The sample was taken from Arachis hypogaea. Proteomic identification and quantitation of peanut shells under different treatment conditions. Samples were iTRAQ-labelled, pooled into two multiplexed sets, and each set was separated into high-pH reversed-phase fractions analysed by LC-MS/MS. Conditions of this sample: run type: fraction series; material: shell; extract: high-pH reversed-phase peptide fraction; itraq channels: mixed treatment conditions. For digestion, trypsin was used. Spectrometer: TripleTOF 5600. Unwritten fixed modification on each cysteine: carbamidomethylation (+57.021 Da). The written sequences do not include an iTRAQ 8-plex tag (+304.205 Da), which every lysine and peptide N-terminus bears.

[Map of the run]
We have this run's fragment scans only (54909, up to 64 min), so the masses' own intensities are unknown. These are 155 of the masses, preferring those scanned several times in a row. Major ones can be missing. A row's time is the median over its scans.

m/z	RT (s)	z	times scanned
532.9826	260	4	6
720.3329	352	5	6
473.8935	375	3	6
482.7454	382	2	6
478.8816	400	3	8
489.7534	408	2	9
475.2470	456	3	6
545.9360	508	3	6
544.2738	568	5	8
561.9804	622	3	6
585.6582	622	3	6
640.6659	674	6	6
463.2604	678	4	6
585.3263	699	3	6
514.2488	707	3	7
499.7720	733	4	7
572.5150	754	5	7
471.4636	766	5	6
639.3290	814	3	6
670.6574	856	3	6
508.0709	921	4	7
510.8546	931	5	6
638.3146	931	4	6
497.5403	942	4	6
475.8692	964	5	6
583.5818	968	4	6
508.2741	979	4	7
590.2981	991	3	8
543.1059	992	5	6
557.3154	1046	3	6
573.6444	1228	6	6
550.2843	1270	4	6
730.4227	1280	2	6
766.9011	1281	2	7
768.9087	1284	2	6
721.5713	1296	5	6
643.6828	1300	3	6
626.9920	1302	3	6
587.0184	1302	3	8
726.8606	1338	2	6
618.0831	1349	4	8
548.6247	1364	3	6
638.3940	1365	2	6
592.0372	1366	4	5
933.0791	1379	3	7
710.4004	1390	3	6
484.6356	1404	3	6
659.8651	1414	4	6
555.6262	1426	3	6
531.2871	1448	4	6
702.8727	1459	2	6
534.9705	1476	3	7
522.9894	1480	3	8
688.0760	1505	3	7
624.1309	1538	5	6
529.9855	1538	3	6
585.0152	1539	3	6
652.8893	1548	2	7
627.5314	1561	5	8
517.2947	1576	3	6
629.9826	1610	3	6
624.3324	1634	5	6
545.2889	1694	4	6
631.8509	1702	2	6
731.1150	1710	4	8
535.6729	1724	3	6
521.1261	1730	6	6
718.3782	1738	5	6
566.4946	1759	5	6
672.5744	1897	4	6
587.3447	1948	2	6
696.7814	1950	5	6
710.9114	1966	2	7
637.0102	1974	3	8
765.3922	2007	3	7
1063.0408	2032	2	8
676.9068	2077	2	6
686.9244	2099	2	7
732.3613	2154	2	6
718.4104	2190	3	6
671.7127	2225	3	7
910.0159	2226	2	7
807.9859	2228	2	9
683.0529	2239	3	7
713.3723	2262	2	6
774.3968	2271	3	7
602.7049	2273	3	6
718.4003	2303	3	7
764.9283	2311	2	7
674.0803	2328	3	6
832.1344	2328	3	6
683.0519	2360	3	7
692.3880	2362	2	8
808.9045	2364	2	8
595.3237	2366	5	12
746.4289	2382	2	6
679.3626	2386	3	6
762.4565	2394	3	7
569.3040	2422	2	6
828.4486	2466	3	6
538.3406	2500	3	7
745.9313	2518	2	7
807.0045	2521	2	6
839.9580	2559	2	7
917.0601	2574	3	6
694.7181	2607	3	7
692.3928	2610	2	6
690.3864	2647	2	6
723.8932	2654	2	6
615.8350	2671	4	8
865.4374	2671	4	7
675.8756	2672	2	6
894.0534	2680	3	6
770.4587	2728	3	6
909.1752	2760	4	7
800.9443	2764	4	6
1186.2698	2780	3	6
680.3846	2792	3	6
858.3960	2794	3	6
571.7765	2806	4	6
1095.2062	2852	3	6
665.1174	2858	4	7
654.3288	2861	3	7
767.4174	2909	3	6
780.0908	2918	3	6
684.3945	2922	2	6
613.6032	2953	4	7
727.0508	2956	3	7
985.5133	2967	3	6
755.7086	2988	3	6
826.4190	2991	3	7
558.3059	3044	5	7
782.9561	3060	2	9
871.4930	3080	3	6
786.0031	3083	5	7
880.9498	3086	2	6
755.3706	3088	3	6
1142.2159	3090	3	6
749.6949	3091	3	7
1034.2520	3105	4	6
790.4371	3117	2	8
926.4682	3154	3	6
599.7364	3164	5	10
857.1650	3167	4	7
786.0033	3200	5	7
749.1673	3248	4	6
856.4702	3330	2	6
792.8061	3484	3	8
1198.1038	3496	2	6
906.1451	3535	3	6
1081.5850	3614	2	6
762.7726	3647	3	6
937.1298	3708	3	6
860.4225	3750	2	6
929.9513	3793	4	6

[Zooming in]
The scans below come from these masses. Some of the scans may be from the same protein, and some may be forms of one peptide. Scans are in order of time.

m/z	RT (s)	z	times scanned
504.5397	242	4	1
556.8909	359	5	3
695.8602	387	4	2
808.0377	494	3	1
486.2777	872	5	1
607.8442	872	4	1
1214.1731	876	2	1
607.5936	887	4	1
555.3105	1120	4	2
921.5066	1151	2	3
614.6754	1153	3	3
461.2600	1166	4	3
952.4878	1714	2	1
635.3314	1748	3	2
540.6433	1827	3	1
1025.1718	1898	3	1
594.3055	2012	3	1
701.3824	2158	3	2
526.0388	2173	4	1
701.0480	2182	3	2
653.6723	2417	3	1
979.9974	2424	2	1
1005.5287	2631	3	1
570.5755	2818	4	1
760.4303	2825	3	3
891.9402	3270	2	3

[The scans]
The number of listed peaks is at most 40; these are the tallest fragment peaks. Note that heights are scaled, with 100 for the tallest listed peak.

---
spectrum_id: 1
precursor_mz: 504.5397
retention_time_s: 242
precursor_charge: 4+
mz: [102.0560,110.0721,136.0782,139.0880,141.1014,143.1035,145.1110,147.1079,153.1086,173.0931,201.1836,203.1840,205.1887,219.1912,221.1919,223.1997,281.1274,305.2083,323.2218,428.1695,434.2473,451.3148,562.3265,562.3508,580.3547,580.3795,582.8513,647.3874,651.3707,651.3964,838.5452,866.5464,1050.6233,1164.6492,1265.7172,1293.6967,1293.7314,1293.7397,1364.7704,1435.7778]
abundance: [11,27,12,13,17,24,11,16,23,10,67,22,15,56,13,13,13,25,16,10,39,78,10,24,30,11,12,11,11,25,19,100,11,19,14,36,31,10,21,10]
First choice: EKPSNEAAEK
Confidence in the match: confident
Protein: Hyaluronan/mRNA-binding protein domain-containing protein (Ahy_A09g041712, A0A445BDJ1)
Fragment ions: cleaved tag 305.2083 | b1 434.2473 | y1 451.3148 | y2-H2O 562.3508 | y2 580.3547 | b5²⁺ 582.8513 | y3 651.3964 | a2 838.5452 | b2 866.5464 | b4 1050.6233 | a6 1265.7172 | b6 1293.7314 | b7 1364.7704 | b8 1435.7778

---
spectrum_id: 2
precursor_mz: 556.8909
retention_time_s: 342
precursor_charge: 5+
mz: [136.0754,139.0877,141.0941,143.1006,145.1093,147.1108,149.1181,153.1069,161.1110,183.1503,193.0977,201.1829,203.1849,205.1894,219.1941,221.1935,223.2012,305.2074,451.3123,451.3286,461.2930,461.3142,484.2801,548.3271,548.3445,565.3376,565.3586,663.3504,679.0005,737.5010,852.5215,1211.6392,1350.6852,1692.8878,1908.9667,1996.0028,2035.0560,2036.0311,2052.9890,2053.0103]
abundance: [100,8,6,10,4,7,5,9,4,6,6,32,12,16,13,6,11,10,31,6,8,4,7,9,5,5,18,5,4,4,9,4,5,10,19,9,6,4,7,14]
First choice: KDDEDRPIDTDSGYNK
Confidence in the match: tentative
Runners-up: KDDEDRPLDTDSGYNK [tentative]
Leucine and isoleucine cannot be told apart here.
Protein: Abscisic stress-ripening protein (Ahy_B09g099345, A0A444XUG3)
Fragment ions under the best match: imm(Y) 136.0754 | cleaved tag 305.2074 | y1 451.3123 | b3²⁺ 484.2801 | y2-NH3 548.3271 | y2 565.3586 | b1 737.5010 | b2 852.5215 | b5 1211.6392 | b6-NH3 1350.6852 | b9 1692.8878 | b11 1908.9667 | b12 1996.0028 | b13-H2O 2035.0560 | b13-NH3 2036.0311 | b13 2053.0103

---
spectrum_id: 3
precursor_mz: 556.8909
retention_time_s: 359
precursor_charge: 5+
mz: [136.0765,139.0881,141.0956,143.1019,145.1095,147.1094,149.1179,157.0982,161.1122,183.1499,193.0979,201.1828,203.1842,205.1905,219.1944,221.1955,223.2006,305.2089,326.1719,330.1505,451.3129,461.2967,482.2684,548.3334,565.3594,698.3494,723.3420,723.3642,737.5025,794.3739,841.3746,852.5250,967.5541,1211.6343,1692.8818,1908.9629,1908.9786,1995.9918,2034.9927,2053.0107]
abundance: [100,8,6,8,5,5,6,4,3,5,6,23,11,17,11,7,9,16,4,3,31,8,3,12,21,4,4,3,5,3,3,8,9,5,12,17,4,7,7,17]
First choice: KDDEDRPIDTDSGYNK
Confidence in the match: tentative
Runners-up: KDDEDRPLDTDSGYNK [tentative]
Leucine and isoleucine cannot be told apart here.
Protein: Abscisic stress-ripening protein (Ahy_B09g099345, A0A444XUG3)
Fragment ions under the best match: imm(Y) 136.0765 | cleaved tag 305.2089 | y1 451.3129 | int(DRPI) 482.2684 | y2-NH3 548.3334 | y2 565.3594 | y10-H2O²⁺ 698.3494 | b1 737.5025 | b2 852.5250 | b3 967.5541 | b5 1211.6343 | b9 1692.8818 | b11 1908.9786 | b12 1995.9918 | b13-H2O 2034.9927 | b13 2053.0107

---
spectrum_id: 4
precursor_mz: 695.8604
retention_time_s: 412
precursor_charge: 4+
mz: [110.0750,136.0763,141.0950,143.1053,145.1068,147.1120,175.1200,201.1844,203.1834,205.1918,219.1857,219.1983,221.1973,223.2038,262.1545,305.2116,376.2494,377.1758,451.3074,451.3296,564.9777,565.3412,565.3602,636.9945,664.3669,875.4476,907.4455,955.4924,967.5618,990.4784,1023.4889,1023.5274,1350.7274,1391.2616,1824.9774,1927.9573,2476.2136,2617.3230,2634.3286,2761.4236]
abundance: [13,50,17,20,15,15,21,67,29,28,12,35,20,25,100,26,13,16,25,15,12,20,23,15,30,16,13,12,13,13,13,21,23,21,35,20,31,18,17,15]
First choice: KDDEDRPIDTDSGYNK
Confidence in the match: tentative
Runners-up: KDDEDRPLDTDSGYNK [tentative]
Leucine and isoleucine cannot be told apart here.
Protein: Abscisic stress-ripening protein (Ahy_B09g099345, A0A444XUG3)
Fragment ions under the best match: imm(Y) 136.0763 | cleaved tag 305.2116 | b9³⁺ 564.9777 | y2 565.3602 | b11³⁺ 636.9945 | y13²⁺ 907.4455 | b3 967.5618

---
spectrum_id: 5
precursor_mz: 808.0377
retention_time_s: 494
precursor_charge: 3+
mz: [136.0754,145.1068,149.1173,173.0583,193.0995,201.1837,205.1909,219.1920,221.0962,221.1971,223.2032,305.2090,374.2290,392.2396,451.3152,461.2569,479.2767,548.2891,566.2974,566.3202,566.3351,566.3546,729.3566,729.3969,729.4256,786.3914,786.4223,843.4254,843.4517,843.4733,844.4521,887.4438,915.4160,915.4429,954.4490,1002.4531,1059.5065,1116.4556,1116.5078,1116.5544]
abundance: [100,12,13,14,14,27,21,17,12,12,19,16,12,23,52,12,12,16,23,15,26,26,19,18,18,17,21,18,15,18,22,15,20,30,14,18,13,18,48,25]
First choice: SSSYGESGGYGDQGGYDK
Confidence in the match: confident
Protein: Abscisic stress-ripening protein (Ahy_B09g099345, A0A444XUG3)
Fragment ions: imm(Y) 136.0754 | cleaved tag 305.2090 | b1 392.2396 | y1 451.3152 | b2 479.2767 | b3-H2O 548.2891 | b3 566.2974 | y2 566.3546 | y3 729.3969 | b5 786.3914 | y4 786.4223 | y5 843.4517 | a6 887.4438 | b6 915.4429 | b7 1002.4531 | b8 1059.5065 | b9 1116.5078

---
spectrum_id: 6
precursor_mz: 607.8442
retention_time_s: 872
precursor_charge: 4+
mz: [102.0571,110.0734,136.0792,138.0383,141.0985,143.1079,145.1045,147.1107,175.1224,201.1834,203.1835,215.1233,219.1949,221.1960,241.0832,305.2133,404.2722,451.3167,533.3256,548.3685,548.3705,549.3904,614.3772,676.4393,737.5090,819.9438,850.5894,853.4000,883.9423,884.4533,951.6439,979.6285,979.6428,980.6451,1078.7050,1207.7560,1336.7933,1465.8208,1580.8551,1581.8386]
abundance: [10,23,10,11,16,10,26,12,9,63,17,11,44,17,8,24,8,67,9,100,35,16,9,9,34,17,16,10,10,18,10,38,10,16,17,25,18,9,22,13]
First choice: KIEVEEEDGELPK with an M+1 precursor
Confidence in the match: confident
Protein: Protein FATTY ACID EXPORT 3 (Ahy_A04g018754, A0A445DEH9)
Fragment ions: cleaved tag 305.2133 | y1 451.3167 | y2 548.3705 | b1 737.5090 | b2 850.5894 | a3 951.6439 | b3 979.6428 | b3+i 980.6451 | b4 1078.7050 | b5 1207.7560 | b6 1336.7933 | b7 1465.8208 | b8 1580.8551

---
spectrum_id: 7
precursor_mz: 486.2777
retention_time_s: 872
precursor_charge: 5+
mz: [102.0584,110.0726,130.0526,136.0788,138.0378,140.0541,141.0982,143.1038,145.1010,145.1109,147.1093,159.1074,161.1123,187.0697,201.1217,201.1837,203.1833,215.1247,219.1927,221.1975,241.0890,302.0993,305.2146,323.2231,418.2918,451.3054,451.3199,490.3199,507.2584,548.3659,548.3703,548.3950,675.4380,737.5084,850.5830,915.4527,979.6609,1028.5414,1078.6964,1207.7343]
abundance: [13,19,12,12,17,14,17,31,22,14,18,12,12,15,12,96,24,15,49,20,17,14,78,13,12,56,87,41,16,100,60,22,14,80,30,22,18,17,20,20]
First choice: KIEVEEEDGELPK
Confidence in the match: confident
Protein: Protein FATTY ACID EXPORT 3 (Ahy_A04g018754, A0A445DEH9)
Fragment ions: y1 451.3199 | b3²⁺ 490.3199 | y2 548.3703 | b1 737.5084 | b2 850.5830 | b4 1078.6964 | b5 1207.7343

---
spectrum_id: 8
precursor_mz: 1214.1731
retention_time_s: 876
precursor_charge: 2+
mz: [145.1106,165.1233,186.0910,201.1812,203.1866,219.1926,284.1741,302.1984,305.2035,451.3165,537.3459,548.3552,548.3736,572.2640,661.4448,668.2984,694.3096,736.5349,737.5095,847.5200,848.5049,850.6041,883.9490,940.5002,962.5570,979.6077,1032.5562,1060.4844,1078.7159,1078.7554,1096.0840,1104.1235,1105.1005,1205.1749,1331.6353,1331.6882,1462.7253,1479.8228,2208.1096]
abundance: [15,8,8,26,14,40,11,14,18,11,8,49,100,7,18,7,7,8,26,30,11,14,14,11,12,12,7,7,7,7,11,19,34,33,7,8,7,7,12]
The same neutral mass as scan 7, at another charge and at about the same time. Recurring here: scan 7's b1, b4, y1 and y2.
First choice: KIEVEEEDGELPK
Confidence in the match: confident
Protein: Protein FATTY ACID EXPORT 3 (Ahy_A04g018754, A0A445DEH9)
Fragment ions: y1 451.3165 | y2 548.3736 | y3 661.4448 | b1 737.5095 | y5 847.5200 | b2 850.6041 | b11²⁺ 940.5002 | y6 962.5570 | b4 1078.7159 | precursor-H2O²⁺ 1205.1749 | y9-H2O 1331.6882

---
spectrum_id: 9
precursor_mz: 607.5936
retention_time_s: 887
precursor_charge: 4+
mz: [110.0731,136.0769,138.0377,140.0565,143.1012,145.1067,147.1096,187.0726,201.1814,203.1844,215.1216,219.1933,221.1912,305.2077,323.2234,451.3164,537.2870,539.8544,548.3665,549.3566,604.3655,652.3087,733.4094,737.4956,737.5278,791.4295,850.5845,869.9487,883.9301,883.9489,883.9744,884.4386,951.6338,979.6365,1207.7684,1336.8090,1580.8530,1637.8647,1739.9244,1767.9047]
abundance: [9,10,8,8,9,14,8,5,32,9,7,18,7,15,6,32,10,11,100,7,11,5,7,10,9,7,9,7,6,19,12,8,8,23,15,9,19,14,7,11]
The same neutral mass as scan 7, at another charge and at about the same time. The peaks in common include that scan's b1, b2, y1 and y2.
First choice: KIEVEEEDGELPK
Confidence in the match: confident
Protein: Protein FATTY ACID EXPORT 3 (Ahy_A04g018754, A0A445DEH9)
Fragment ions: y1 451.3164 | y7-H2O²⁺ 537.2870 | b4²⁺ 539.8544 | y2 548.3665 | b5²⁺ 604.3655 | b7²⁺ 733.4094 | b1 737.4956 | b2 850.5845 | b10²⁺ 883.9744 | a3 951.6338 | b3 979.6365 | b5 1207.7684 | b6 1336.8090 | b8 1580.8530 | b9 1637.8647

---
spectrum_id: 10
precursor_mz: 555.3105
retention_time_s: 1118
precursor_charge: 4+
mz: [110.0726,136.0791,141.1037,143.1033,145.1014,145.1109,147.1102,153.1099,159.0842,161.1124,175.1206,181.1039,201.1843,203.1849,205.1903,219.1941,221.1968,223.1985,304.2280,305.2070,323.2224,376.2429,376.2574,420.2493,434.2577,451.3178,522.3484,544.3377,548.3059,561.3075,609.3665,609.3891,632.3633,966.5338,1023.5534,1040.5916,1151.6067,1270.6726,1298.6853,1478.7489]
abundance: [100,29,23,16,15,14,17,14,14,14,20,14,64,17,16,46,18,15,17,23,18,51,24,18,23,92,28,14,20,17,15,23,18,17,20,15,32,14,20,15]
First choice: APAIGDHGQFPTLSAK
Confidence in the match: confident
Protein: Hyaluronan/mRNA-binding protein domain-containing protein (Ahy_A09g041712, A0A445BDJ1)
Fragment ions: imm(H) 110.0726 | b1 376.2429 | y1 451.3178 | y2 522.3484 | b3 544.3377 | y3 609.3891 | b7 966.5338 | b8 1023.5534 | b9 1151.6067 | b10 1298.6853 | b12-H2O 1478.7489

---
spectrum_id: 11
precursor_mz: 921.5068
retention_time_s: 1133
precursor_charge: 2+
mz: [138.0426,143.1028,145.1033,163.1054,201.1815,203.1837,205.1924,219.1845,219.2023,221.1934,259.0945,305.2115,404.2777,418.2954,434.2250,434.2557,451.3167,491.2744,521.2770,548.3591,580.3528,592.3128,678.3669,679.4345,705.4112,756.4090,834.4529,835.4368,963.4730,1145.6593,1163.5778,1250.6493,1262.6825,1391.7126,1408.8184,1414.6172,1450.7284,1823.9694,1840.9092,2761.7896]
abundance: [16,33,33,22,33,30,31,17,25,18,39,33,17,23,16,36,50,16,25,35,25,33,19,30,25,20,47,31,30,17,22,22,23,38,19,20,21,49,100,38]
First choice: ESALEETVVEK
Confidence in the match: confident
Protein: Cytochrome c oxidase subunit 6b-1 (Ahy_B07g086174, A0A444Y9E9)
Fragment ions: cleaved tag 305.2115 | b1 434.2557 | y1 451.3167 | b2 521.2770 | y2 580.3528 | b3 592.3128 | y3 679.4345 | b4 705.4112 | b5 834.4529 | b9 1262.6825 | b10 1391.7126

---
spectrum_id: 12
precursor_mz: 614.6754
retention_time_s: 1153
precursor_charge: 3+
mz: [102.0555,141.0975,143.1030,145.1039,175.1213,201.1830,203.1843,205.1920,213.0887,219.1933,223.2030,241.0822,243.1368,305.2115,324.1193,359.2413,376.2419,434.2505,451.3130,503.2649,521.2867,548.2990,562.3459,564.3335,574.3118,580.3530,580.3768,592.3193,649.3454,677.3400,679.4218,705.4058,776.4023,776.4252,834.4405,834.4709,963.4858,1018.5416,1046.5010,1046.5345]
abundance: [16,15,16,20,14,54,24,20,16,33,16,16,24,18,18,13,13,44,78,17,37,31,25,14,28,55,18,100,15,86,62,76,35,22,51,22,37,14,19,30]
The same neutral mass as scan 11, in a different charge state and at about the same time. The peaks in common include scan 11's b1, b2, b3, b4, b5, y1, y2 and y3.
First choice: ESALEETVVEK
Confidence in the match: confident
Protein: Cytochrome c oxidase subunit 6b-1 (Ahy_B07g086174, A0A444Y9E9)
Fragment ions: imm(E) 102.0555 | cleaved tag 305.2115 | b1 434.2505 | y1 451.3130 | b2-H2O 503.2649 | b2 521.2867 | y2-H2O 562.3459 | b3-H2O 574.3118 | y2 580.3530 | b3 592.3193 | y3 679.4218 | b4 705.4058 | b5 834.4405 | b6 963.4858 | b7-H2O 1046.5345

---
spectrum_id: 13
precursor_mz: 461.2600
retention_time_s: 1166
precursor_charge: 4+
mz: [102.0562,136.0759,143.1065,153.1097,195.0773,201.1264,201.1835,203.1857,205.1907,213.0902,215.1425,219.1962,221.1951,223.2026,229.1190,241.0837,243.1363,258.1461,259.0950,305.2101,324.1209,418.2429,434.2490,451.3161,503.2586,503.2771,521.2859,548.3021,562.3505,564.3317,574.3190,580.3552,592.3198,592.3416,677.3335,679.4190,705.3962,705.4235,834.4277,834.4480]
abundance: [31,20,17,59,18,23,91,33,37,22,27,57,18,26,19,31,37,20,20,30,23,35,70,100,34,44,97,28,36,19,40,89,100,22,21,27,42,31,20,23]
Same neutral mass as scan 12, at another charge and at about the same time. Shared peaks include scan 12's b1, b2, b3, b4, b5, y1, y2 and y3.
First choice: ESALEETVVEK
Confidence in the match: confident
Protein: Cytochrome c oxidase subunit 6b-1 (Ahy_B07g086174, A0A444Y9E9)
Fragment ions: cleaved tag 305.2101 | b1 434.2490 | y1 451.3161 | b2-H2O 503.2771 | b2 521.2859 | y2-H2O 562.3505 | a3 564.3317 | b3-H2O 574.3190 | y2 580.3552 | b3 592.3198 | y3 679.4190 | b4 705.3962 | b5 834.4480

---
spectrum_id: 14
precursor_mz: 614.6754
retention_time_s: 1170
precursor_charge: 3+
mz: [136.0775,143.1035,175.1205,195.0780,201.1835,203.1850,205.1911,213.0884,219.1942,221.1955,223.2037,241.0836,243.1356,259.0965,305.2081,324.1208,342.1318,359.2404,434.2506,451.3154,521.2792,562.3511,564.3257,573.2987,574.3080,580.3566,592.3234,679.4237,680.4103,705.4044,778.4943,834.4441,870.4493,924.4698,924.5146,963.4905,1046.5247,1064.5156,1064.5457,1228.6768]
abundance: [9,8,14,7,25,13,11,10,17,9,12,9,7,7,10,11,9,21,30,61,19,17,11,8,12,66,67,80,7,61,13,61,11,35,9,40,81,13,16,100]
Same precursor as scan 12 and at about the same time. Shared peaks include scan 12's b2, b3, b4, b5, b6, y1, y2 and y3.
First choice: ESALEETVVEK
Confidence in the match: confident
Protein: Cytochrome c oxidase subunit 6b-1 (Ahy_B07g086174, A0A444Y9E9)
Fragment ions: cleaved tag 305.2081 | b1 434.2506 | y1 451.3154 | b2 521.2792 | y2-H2O 562.3511 | a3 564.3257 | b3-H2O 574.3080 | y2 580.3566 | b3 592.3234 | y3 679.4237 | b4 705.4044 | y4 778.4943 | b5 834.4441 | b6 963.4905 | b7-H2O 1046.5247 | b7 1064.5457

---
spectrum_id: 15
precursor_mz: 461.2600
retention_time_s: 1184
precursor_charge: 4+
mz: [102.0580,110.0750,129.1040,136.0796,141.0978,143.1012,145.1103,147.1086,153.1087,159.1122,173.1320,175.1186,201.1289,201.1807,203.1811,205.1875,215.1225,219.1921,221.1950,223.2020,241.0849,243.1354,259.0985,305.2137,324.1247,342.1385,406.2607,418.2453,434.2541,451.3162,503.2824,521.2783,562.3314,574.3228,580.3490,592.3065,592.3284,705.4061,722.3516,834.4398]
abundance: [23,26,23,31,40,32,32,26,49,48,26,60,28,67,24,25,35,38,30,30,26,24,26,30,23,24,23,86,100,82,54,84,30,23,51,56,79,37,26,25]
The same precursor as scan 13 and at about the same time. Shared peaks include scan 13's b1, b2, b3, b4, b5 and y1.
First choice: ESALEETVVEK
Confidence in the match: confident
Protein: Cytochrome c oxidase subunit 6b-1 (Ahy_B07g086174, A0A444Y9E9)
Fragment ions: cleaved tag 305.2137 | a1 406.2607 | b1 434.2541 | y1 451.3162 | b2-H2O 503.2824 | b2 521.2783 | b3-H2O 574.3228 | b3 592.3284 | b4 705.4061 | b5 834.4398

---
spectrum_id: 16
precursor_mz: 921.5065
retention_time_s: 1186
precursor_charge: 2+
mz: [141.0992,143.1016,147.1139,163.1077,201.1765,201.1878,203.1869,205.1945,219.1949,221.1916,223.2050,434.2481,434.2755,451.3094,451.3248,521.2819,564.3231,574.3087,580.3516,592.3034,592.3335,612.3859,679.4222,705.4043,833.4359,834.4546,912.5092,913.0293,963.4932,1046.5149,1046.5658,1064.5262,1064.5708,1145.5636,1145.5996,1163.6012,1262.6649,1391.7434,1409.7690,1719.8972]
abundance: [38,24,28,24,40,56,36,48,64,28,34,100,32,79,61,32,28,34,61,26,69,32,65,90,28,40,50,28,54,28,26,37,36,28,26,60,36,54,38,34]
Same precursor as scan 11. The peaks in common include scan 11's b2, b4, b5, b9, b10, y1, y2 and y3.
First choice: ESALEETVVEK
Confidence in the match: confident
Protein: Cytochrome c oxidase subunit 6b-1 (Ahy_B07g086174, A0A444Y9E9)
Fragment ions: b1 434.2481 | y1 451.3248 | b2 521.2819 | a3 564.3231 | b3-H2O 574.3087 | y2 580.3516 | b3 592.3335 | y3 679.4222 | b4 705.4043 | b5 834.4546 | precursor-H2O²⁺ 912.5092 | b6 963.4932 | b7-H2O 1046.5149 | b7 1064.5262 | b8-H2O 1145.5996 | b8 1163.6012 | b9 1262.6649 | b10 1391.7434

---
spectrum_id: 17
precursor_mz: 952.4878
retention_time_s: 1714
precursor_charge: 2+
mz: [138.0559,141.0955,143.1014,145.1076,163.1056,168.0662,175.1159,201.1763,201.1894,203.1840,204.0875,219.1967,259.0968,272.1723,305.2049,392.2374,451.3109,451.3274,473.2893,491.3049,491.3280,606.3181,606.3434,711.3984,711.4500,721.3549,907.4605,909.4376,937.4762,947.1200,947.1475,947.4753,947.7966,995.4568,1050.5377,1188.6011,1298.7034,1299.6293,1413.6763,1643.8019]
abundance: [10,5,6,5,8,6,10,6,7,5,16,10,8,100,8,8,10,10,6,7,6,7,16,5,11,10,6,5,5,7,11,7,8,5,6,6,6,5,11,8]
First choice: SVN[+0.9840]DAIVEVVEGDPR
Confidence in the match: tentative
Protein: UspA domain-containing protein (Ahy_B06g080546, A0A444YI97), if the peptide is right
Fragment ions: y1 175.1159 | cleaved tag 305.2049 | b1 392.2374 | b2-H2O 473.2893 | b2 491.3049 | b4 721.3549 | y13 1413.6763

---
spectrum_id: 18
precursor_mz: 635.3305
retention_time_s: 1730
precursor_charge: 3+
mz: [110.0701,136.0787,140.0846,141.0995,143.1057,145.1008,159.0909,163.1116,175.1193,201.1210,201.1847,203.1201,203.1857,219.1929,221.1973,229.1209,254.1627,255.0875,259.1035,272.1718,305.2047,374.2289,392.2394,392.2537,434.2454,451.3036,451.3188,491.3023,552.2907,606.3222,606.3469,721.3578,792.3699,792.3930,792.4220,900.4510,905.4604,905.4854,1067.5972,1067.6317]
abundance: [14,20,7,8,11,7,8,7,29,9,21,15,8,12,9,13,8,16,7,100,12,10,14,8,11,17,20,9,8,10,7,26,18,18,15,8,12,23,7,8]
First choice: SVN[+0.9840]DAIVEVVEGDPR
Confidence in the match: fairly confident
Protein: UspA domain-containing protein (Ahy_B06g080546, A0A444YI97)
Fragment ions: y1 175.1193 | y2-H2O 254.1627 | y2 272.1718 | b1 392.2394 | b3 606.3469 | b4 721.3578 | b5 792.3930 | y8 900.4510 | b6 905.4854

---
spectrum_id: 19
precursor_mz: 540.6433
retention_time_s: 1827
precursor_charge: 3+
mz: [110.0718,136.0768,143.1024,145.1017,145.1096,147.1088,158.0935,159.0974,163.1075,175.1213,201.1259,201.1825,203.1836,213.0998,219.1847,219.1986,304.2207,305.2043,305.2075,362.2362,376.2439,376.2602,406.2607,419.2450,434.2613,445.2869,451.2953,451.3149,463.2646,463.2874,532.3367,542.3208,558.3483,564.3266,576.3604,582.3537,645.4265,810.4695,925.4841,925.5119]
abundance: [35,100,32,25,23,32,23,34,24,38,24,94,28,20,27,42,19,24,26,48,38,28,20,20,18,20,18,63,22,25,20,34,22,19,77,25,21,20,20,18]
First choice: ASLYADLMK
Confidence in the match: confident
Protein: a variant or close relative of Carboxypeptidase (Ahy_B04g070117, A0A444ZEZ9)
Fragment ions: imm(Y) 136.0768 | cleaved tag 305.2075 | b1 376.2439 | y1 451.3149 | b3-H2O 558.3483 | b3 576.3604 | y2 582.3537 | b6 925.4841

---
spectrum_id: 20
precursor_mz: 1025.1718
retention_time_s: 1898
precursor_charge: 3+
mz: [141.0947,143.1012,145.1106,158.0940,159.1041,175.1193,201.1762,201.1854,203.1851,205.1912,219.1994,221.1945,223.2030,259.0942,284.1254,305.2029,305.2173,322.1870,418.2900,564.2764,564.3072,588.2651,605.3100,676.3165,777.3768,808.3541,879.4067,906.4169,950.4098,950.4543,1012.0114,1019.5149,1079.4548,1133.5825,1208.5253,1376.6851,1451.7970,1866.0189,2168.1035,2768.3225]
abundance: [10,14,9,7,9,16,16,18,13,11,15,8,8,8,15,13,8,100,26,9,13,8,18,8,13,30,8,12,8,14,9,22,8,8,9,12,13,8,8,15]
First choice: SGDEDAAEETAEIKLETAPADFR
Confidence in the match: confident
Protein: Cytochrome c oxidase subunit 6b-1 (Ahy_B07g086174, A0A444Y9E9)
Fragment ions: y1-NH3 158.0940 | y1 175.1193 | int(EE) 259.0942 | int(PAD) 284.1254 | y2 322.1870 | y5 605.3100 | y7 777.3768 | b5 808.3541 | b6 879.4067 | y8 906.4169 | b7 950.4543 | y9 1019.5149 | y18²⁺ 1133.5825 | b9 1208.5253 | b21²⁺ 1376.6851 | y10 1451.7970 | y14 1866.0189 | b15 2168.1035

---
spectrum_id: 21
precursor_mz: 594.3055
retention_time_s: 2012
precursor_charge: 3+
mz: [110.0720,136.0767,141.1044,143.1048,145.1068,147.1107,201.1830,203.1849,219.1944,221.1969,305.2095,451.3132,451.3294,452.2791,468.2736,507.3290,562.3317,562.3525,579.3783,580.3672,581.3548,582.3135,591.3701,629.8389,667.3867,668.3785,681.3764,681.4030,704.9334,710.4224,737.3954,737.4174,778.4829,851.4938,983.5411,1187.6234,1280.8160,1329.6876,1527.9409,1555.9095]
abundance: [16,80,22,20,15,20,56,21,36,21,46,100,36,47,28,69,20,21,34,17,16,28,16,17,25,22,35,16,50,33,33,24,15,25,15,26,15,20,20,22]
First choice: LEHLGEFGAAAAGAY
Confidence in the match: doubtful
Protein: Abscisic stress-ripening protein (Ahy_B09g099345, A0A444XUG3), if the peptide is right
Fragment ions: imm(H) 110.0720 | imm(Y) 136.0767 | b9²⁺ 629.8389 | b6 983.5411 | b8 1187.6234 | b10 1329.6876

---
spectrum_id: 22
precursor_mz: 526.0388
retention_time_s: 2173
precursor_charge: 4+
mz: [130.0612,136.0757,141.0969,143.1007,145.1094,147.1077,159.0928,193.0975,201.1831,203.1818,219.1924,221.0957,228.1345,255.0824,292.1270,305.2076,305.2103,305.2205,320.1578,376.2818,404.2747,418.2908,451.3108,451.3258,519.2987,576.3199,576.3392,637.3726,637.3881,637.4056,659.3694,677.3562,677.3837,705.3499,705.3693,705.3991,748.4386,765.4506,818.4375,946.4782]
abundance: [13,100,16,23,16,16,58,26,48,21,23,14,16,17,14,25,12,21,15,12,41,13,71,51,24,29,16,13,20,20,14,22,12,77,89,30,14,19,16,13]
First choice: VN[+0.9840]GELAGYVQQWK
Confidence in the match: confident
Protein: Carboxypeptidase (Ahy_B04g070117, A0A444ZEZ9)
Fragment ions: imm(Y) 136.0757 | int(AGY) 292.1270 | cleaved tag 305.2076 | int(GYV) 320.1578 | a1 376.2818 | b1 404.2747 | y1 451.3108 | b2 519.2987 | b3 576.3199 | y2 637.3881 | b4 705.3693 | y3 765.4506 | b5 818.4375

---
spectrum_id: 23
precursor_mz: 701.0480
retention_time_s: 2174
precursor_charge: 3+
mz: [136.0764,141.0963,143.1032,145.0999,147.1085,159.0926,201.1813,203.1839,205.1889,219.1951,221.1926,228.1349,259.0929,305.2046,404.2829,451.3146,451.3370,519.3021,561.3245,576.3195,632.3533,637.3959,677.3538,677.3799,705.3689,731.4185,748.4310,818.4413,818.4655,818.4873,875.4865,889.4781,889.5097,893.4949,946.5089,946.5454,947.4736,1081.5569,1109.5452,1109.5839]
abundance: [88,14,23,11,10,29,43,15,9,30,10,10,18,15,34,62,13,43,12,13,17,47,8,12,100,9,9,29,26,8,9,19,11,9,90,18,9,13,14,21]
Same neutral mass as scan 22, at another charge and at about the same time. The peaks in common include that scan's b1, b2, b3, b4, y1 and y2.
First choice: VN[+0.9840]GELAGYVQQWK
Confidence in the match: confident
Protein: Carboxypeptidase (Ahy_B04g070117, A0A444ZEZ9)
Fragment ions: imm(Y) 136.0764 | imm(W) 159.0926 | int(VQ) 228.1349 | b1 404.2829 | y1 451.3146 | b2 519.3021 | b3 576.3195 | y2 637.3959 | b4 705.3689 | y3-NH3 748.4310 | b5 818.4655 | b6 889.4781 | y4 893.4949 | b7 946.5089 | b8 1109.5839

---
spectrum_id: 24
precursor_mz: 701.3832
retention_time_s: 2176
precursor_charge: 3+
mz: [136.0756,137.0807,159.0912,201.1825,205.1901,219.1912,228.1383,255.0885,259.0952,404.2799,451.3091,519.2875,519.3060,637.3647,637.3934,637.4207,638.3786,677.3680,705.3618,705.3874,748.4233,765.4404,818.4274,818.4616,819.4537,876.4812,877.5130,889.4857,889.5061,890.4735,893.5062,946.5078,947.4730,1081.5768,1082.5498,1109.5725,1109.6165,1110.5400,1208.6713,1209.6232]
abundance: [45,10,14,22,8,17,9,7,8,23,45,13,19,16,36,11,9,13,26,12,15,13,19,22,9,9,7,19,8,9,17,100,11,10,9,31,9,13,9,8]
First choice: VN[+0.9840]GELAGYVQQWK with an M+1 precursor
Confidence in the match: fairly confident
Protein: Carboxypeptidase (Ahy_B04g070117, A0A444ZEZ9)
Fragment ions: imm(Y) 136.0756 | imm(Y)+i 137.0807 | imm(W) 159.0912 | b1 404.2799 | y1 451.3091 | b2 519.3060 | y2 637.3934 | a4 677.3680 | b4 705.3618 | y3-NH3 748.4233 | y3 765.4404 | b5 818.4616 | y4-NH3 876.4812 | b6 889.4857 | y4 893.5062 | b7 946.5078 | a8 1081.5768 | b8 1109.5725

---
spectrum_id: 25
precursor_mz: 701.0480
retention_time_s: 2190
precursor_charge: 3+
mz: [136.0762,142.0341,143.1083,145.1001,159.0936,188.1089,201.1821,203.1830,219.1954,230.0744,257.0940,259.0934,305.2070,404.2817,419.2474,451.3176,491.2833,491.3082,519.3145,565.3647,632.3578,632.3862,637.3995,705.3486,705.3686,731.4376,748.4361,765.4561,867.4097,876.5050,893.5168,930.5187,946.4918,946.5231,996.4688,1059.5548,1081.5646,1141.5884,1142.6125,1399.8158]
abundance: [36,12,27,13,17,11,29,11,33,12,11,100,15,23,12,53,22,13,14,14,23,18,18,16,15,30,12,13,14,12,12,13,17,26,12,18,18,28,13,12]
Same precursor as scan 23 and at about the same time. Shared peaks include that scan's b1, b2, b4, b7, y1 and y2.
First choice: VN[+0.9840]GELAGYVQQWK
Confidence in the match: confident
Protein: Carboxypeptidase (Ahy_B04g070117, A0A444ZEZ9)
Fragment ions: imm(Y) 136.0762 | imm(W) 159.0936 | b1 404.2817 | y1 451.3176 | a2 491.3082 | b2 519.3145 | y2 637.3995 | b4 705.3686 | y3-NH3 748.4361 | y3 765.4561 | y4-NH3 876.5050 | y4 893.5168 | b7 946.5231

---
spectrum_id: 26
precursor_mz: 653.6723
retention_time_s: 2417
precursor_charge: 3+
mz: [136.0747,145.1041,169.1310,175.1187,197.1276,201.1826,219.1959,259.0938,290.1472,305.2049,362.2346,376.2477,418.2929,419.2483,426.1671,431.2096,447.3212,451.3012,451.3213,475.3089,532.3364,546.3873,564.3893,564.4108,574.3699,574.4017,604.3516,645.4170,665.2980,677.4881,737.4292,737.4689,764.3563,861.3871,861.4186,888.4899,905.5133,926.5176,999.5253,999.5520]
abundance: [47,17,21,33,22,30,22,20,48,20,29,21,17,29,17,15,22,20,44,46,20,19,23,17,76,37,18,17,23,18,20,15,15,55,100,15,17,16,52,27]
First choice: GLVYFDVPVYPDDR
Confidence in the match: confident
Protein: Protein FAM91A1 (Ahy_A04g021560, A0A445DKT4)
Fragment ions: imm(Y) 136.0747 | y1 175.1187 | y2 290.1472 | b1 362.2346 | int(YFD) 426.1671 | y7²⁺ 431.2096 | a2 447.3212 | b2 475.3089 | a3 546.3873 | y5 665.2980 | y6 764.3563 | y7 861.4186 | b6 999.5520

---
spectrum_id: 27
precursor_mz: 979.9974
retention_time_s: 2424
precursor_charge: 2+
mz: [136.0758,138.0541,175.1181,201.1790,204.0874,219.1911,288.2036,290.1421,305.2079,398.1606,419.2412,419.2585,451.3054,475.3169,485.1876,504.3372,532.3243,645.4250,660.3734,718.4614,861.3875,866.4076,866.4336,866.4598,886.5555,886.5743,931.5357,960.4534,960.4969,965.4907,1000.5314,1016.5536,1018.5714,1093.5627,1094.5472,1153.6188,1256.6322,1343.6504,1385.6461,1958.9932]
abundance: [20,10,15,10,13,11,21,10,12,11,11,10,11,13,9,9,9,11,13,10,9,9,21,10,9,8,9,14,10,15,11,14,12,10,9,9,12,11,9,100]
The same neutral mass as scan 26, in a different charge state and at about the same time. The peaks in common include that scan's b2, y1 and y2.
First choice: GLVYFDVPVYPDDR
Confidence in the match: fairly confident
Protein: Protein FAM91A1 (Ahy_A04g021560, A0A445DKT4)
Fragment ions: imm(Y) 136.0758 | y1 175.1181 | y2 290.1421 | b2 475.3169 | y8 960.4969 | y11 1385.6461

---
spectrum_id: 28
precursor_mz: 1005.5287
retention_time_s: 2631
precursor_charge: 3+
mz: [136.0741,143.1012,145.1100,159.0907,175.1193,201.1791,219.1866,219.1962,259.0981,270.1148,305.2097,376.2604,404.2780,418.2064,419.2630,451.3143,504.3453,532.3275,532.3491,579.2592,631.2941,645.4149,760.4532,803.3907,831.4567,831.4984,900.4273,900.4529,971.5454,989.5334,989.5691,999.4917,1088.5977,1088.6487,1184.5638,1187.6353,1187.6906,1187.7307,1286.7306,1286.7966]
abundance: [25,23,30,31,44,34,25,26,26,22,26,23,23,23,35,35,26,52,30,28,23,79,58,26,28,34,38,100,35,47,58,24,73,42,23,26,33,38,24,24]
First choice: NLLN[+0.9840]ATGVVVVPGSGFGQVPGTWHFR
Confidence in the match: fairly confident
Protein: alanine transaminase (Ahy_B02g057821, A0A445AD24)
Fragment ions: imm(W) 159.0907 | y1 175.1193 | b1 419.2630 | a2 504.3453 | b2 532.3491 | b3 645.4149 | b4 760.4532 | y6 803.3907 | b5 831.4984 | y7 900.4529 | b7-H2O 971.5454 | b7 989.5691 | b9 1187.6906

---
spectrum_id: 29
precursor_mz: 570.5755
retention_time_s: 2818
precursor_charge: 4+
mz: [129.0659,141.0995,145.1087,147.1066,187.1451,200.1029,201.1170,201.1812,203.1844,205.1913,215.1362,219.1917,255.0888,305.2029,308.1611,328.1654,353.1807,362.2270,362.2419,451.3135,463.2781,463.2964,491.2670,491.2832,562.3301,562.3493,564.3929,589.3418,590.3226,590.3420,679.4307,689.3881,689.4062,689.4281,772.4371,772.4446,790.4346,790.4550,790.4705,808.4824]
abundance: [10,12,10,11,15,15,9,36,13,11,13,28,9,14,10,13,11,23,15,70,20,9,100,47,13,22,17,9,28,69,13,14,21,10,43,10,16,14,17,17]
First choice: GEVVTLAQQLQEDLK
Confidence in the match: confident
Protein: alanine transaminase (Ahy_B02g057821, A0A445AD24)
Fragment ions: int(AQ) 200.1029 | int(TL) 215.1362 | b1 362.2270 | y1 451.3135 | a2 463.2781 | b2 491.2832 | a3 562.3493 | y2 564.3929 | y7²⁺ 589.3418 | b3 590.3420 | y3 679.4307 | b4 689.4062 | b5-H2O 772.4446 | b5 790.4550 | y4 808.4824

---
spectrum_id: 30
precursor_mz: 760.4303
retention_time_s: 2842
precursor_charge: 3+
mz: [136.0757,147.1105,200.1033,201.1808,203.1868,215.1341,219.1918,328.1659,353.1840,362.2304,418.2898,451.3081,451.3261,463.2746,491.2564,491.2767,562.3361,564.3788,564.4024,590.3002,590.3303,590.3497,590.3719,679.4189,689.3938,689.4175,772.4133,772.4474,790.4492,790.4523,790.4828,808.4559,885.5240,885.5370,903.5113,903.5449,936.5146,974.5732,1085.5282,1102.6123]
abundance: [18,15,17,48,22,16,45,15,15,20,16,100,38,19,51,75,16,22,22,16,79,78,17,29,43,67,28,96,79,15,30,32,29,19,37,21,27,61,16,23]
Same neutral mass as scan 29, at another charge and at about the same time. Shared peaks include scan 29's b1, b2, b3, b4, b5, y2 and y3.
First choice: GEVVTLAQQLQEDLK
Confidence in the match: confident
Protein: alanine transaminase (Ahy_B02g057821, A0A445AD24)
Fragment ions: int(AQ) 200.1033 | b1 362.2304 | y1 451.3261 | a2 463.2746 | b2 491.2767 | y2 564.4024 | b3 590.3497 | y3 679.4189 | b4 689.4175 | b5-H2O 772.4474 | b5 790.4523 | y4 808.4559 | b6-H2O 885.5370 | b6 903.5449 | y5 936.5146 | b7 974.5732

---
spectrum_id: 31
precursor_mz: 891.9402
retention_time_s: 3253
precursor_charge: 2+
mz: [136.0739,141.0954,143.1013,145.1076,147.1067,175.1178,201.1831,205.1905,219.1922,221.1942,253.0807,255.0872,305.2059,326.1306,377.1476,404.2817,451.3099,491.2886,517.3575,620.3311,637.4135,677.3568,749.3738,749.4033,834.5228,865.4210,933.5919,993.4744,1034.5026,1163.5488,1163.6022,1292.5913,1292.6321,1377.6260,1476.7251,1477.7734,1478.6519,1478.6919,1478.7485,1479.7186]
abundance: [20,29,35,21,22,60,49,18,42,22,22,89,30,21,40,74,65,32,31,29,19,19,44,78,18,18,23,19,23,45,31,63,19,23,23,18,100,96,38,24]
First choice: WEGIEDFLNAER
Confidence in the match: confident
Protein: Carboxypeptidase (Ahy_B04g070117, A0A444ZEZ9)
Fragment ions: y1 175.1178 | b1 491.2886 | b2 620.3311 | b3 677.3568 | y6 749.4033 | y8 993.4744 | b6 1034.5026 | y10 1163.5488 | y11 1292.6321 | b10 1479.7186

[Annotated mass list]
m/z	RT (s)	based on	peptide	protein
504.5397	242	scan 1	EKPSNEAAEK	Hyaluronan/mRNA-binding protein domain-containing protein (A0A445BDJ1)
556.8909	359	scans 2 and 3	KDDEDRPIDTDSGYNK (I or L uncertain)	Abscisic stress-ripening protein (A0A444XUG3)
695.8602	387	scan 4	KDDEDRPIDTDSGYNK (I or L uncertain)	Abscisic stress-ripening protein (A0A444XUG3)
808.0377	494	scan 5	SSSYGESGGYGDQGGYDK	Abscisic stress-ripening protein (A0A444XUG3)
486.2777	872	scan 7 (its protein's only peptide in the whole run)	KIEVEEEDGELPK	Protein FATTY ACID EXPORT 3 (A0A445DEH9) (rests on one peptide)
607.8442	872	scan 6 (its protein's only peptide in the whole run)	KIEVEEEDGELPK with an M+1 precursor	Protein FATTY ACID EXPORT 3 (A0A445DEH9) (rests on one peptide)
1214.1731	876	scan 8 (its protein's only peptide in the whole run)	KIEVEEEDGELPK	Protein FATTY ACID EXPORT 3 (A0A445DEH9) (rests on one peptide)
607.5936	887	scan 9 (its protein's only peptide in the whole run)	KIEVEEEDGELPK	Protein FATTY ACID EXPORT 3 (A0A445DEH9) (rests on one peptide)
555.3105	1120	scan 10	APAIGDHGQFPTLSAK	Hyaluronan/mRNA-binding protein domain-containing protein (A0A445BDJ1)
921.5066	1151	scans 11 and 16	ESALEETVVEK	Cytochrome c oxidase subunit 6b-1 (A0A444Y9E9)
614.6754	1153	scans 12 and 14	ESALEETVVEK	Cytochrome c oxidase subunit 6b-1 (A0A444Y9E9)
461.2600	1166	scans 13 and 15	ESALEETVVEK	Cytochrome c oxidase subunit 6b-1 (A0A444Y9E9)
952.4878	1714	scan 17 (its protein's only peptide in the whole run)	SVN[+0.9840]DAIVEVVEGDPR (uncertain)	UspA domain-containing protein (A0A444YI97), if the peptide is right (rests on one peptide)
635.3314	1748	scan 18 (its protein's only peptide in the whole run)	SVN[+0.9840]DAIVEVVEGDPR	UspA domain-containing protein (A0A444YI97) (rests on one peptide)
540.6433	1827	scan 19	ASLYADLMK	a variant or close relative of Carboxypeptidase (A0A444ZEZ9)
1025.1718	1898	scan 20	SGDEDAAEETAEIKLETAPADFR	Cytochrome c oxidase subunit 6b-1 (A0A444Y9E9)
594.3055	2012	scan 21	LEHLGEFGAAAAGAY (only a guess)	Abscisic stress-ripening protein (A0A444XUG3), if the peptide is right
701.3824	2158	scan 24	VN[+0.9840]GELAGYVQQWK with an M+1 precursor	Carboxypeptidase (A0A444ZEZ9)
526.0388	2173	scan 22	VN[+0.9840]GELAGYVQQWK	Carboxypeptidase (A0A444ZEZ9)
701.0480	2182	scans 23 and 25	VN[+0.9840]GELAGYVQQWK	Carboxypeptidase (A0A444ZEZ9)
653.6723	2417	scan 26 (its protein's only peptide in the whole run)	GLVYFDVPVYPDDR	Protein FAM91A1 (A0A445DKT4) (rests on one peptide)
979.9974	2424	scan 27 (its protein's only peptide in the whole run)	GLVYFDVPVYPDDR	Protein FAM91A1 (A0A445DKT4) (rests on one peptide)
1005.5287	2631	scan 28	NLLN[+0.9840]ATGVVVVPGSGFGQVPGTWHFR	alanine transaminase (A0A445AD24)
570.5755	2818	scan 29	GEVVTLAQQLQEDLK	alanine transaminase (A0A445AD24)
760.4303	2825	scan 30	GEVVTLAQQLQEDLK	alanine transaminase (A0A445AD24)
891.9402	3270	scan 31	WEGIEDFLNAER	Carboxypeptidase (A0A444ZEZ9)

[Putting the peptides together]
- Scans 1 and 10: 2 peptides of Hyaluronan/mRNA-binding protein domain-containing protein (Ahy_A09g041712, A0A445BDJ1). These scans cover residues 218-227 and 353-368 of its 368 residues.
- Scans 2, 3, 4 and 5: 2 peptides of Abscisic stress-ripening protein (Ahy_B09g099345, A0A444XUG3). These scans cover residues 15-30 and 72-89 of its 223 residues. Scan 21 may belong here too.
- Scans 11, 12, 13, 14, 15, 16 and 20: 2 peptides of Cytochrome c oxidase subunit 6b-1 (Ahy_B07g086174, A0A444Y9E9). These scans cover residues 30-40 and 80-102 of its 165 residues.
- Scans 19, 22, 23, 24, 25 and 31: 3 peptides of Carboxypeptidase (Ahy_B04g070117, A0A444ZEZ9) or of its close relatives.
- Scans 28, 29 and 30: 2 peptides of alanine transaminase (Ahy_B02g057821, A0A445AD24). These scans cover residues 94-108 and 498-523 of its 553 residues.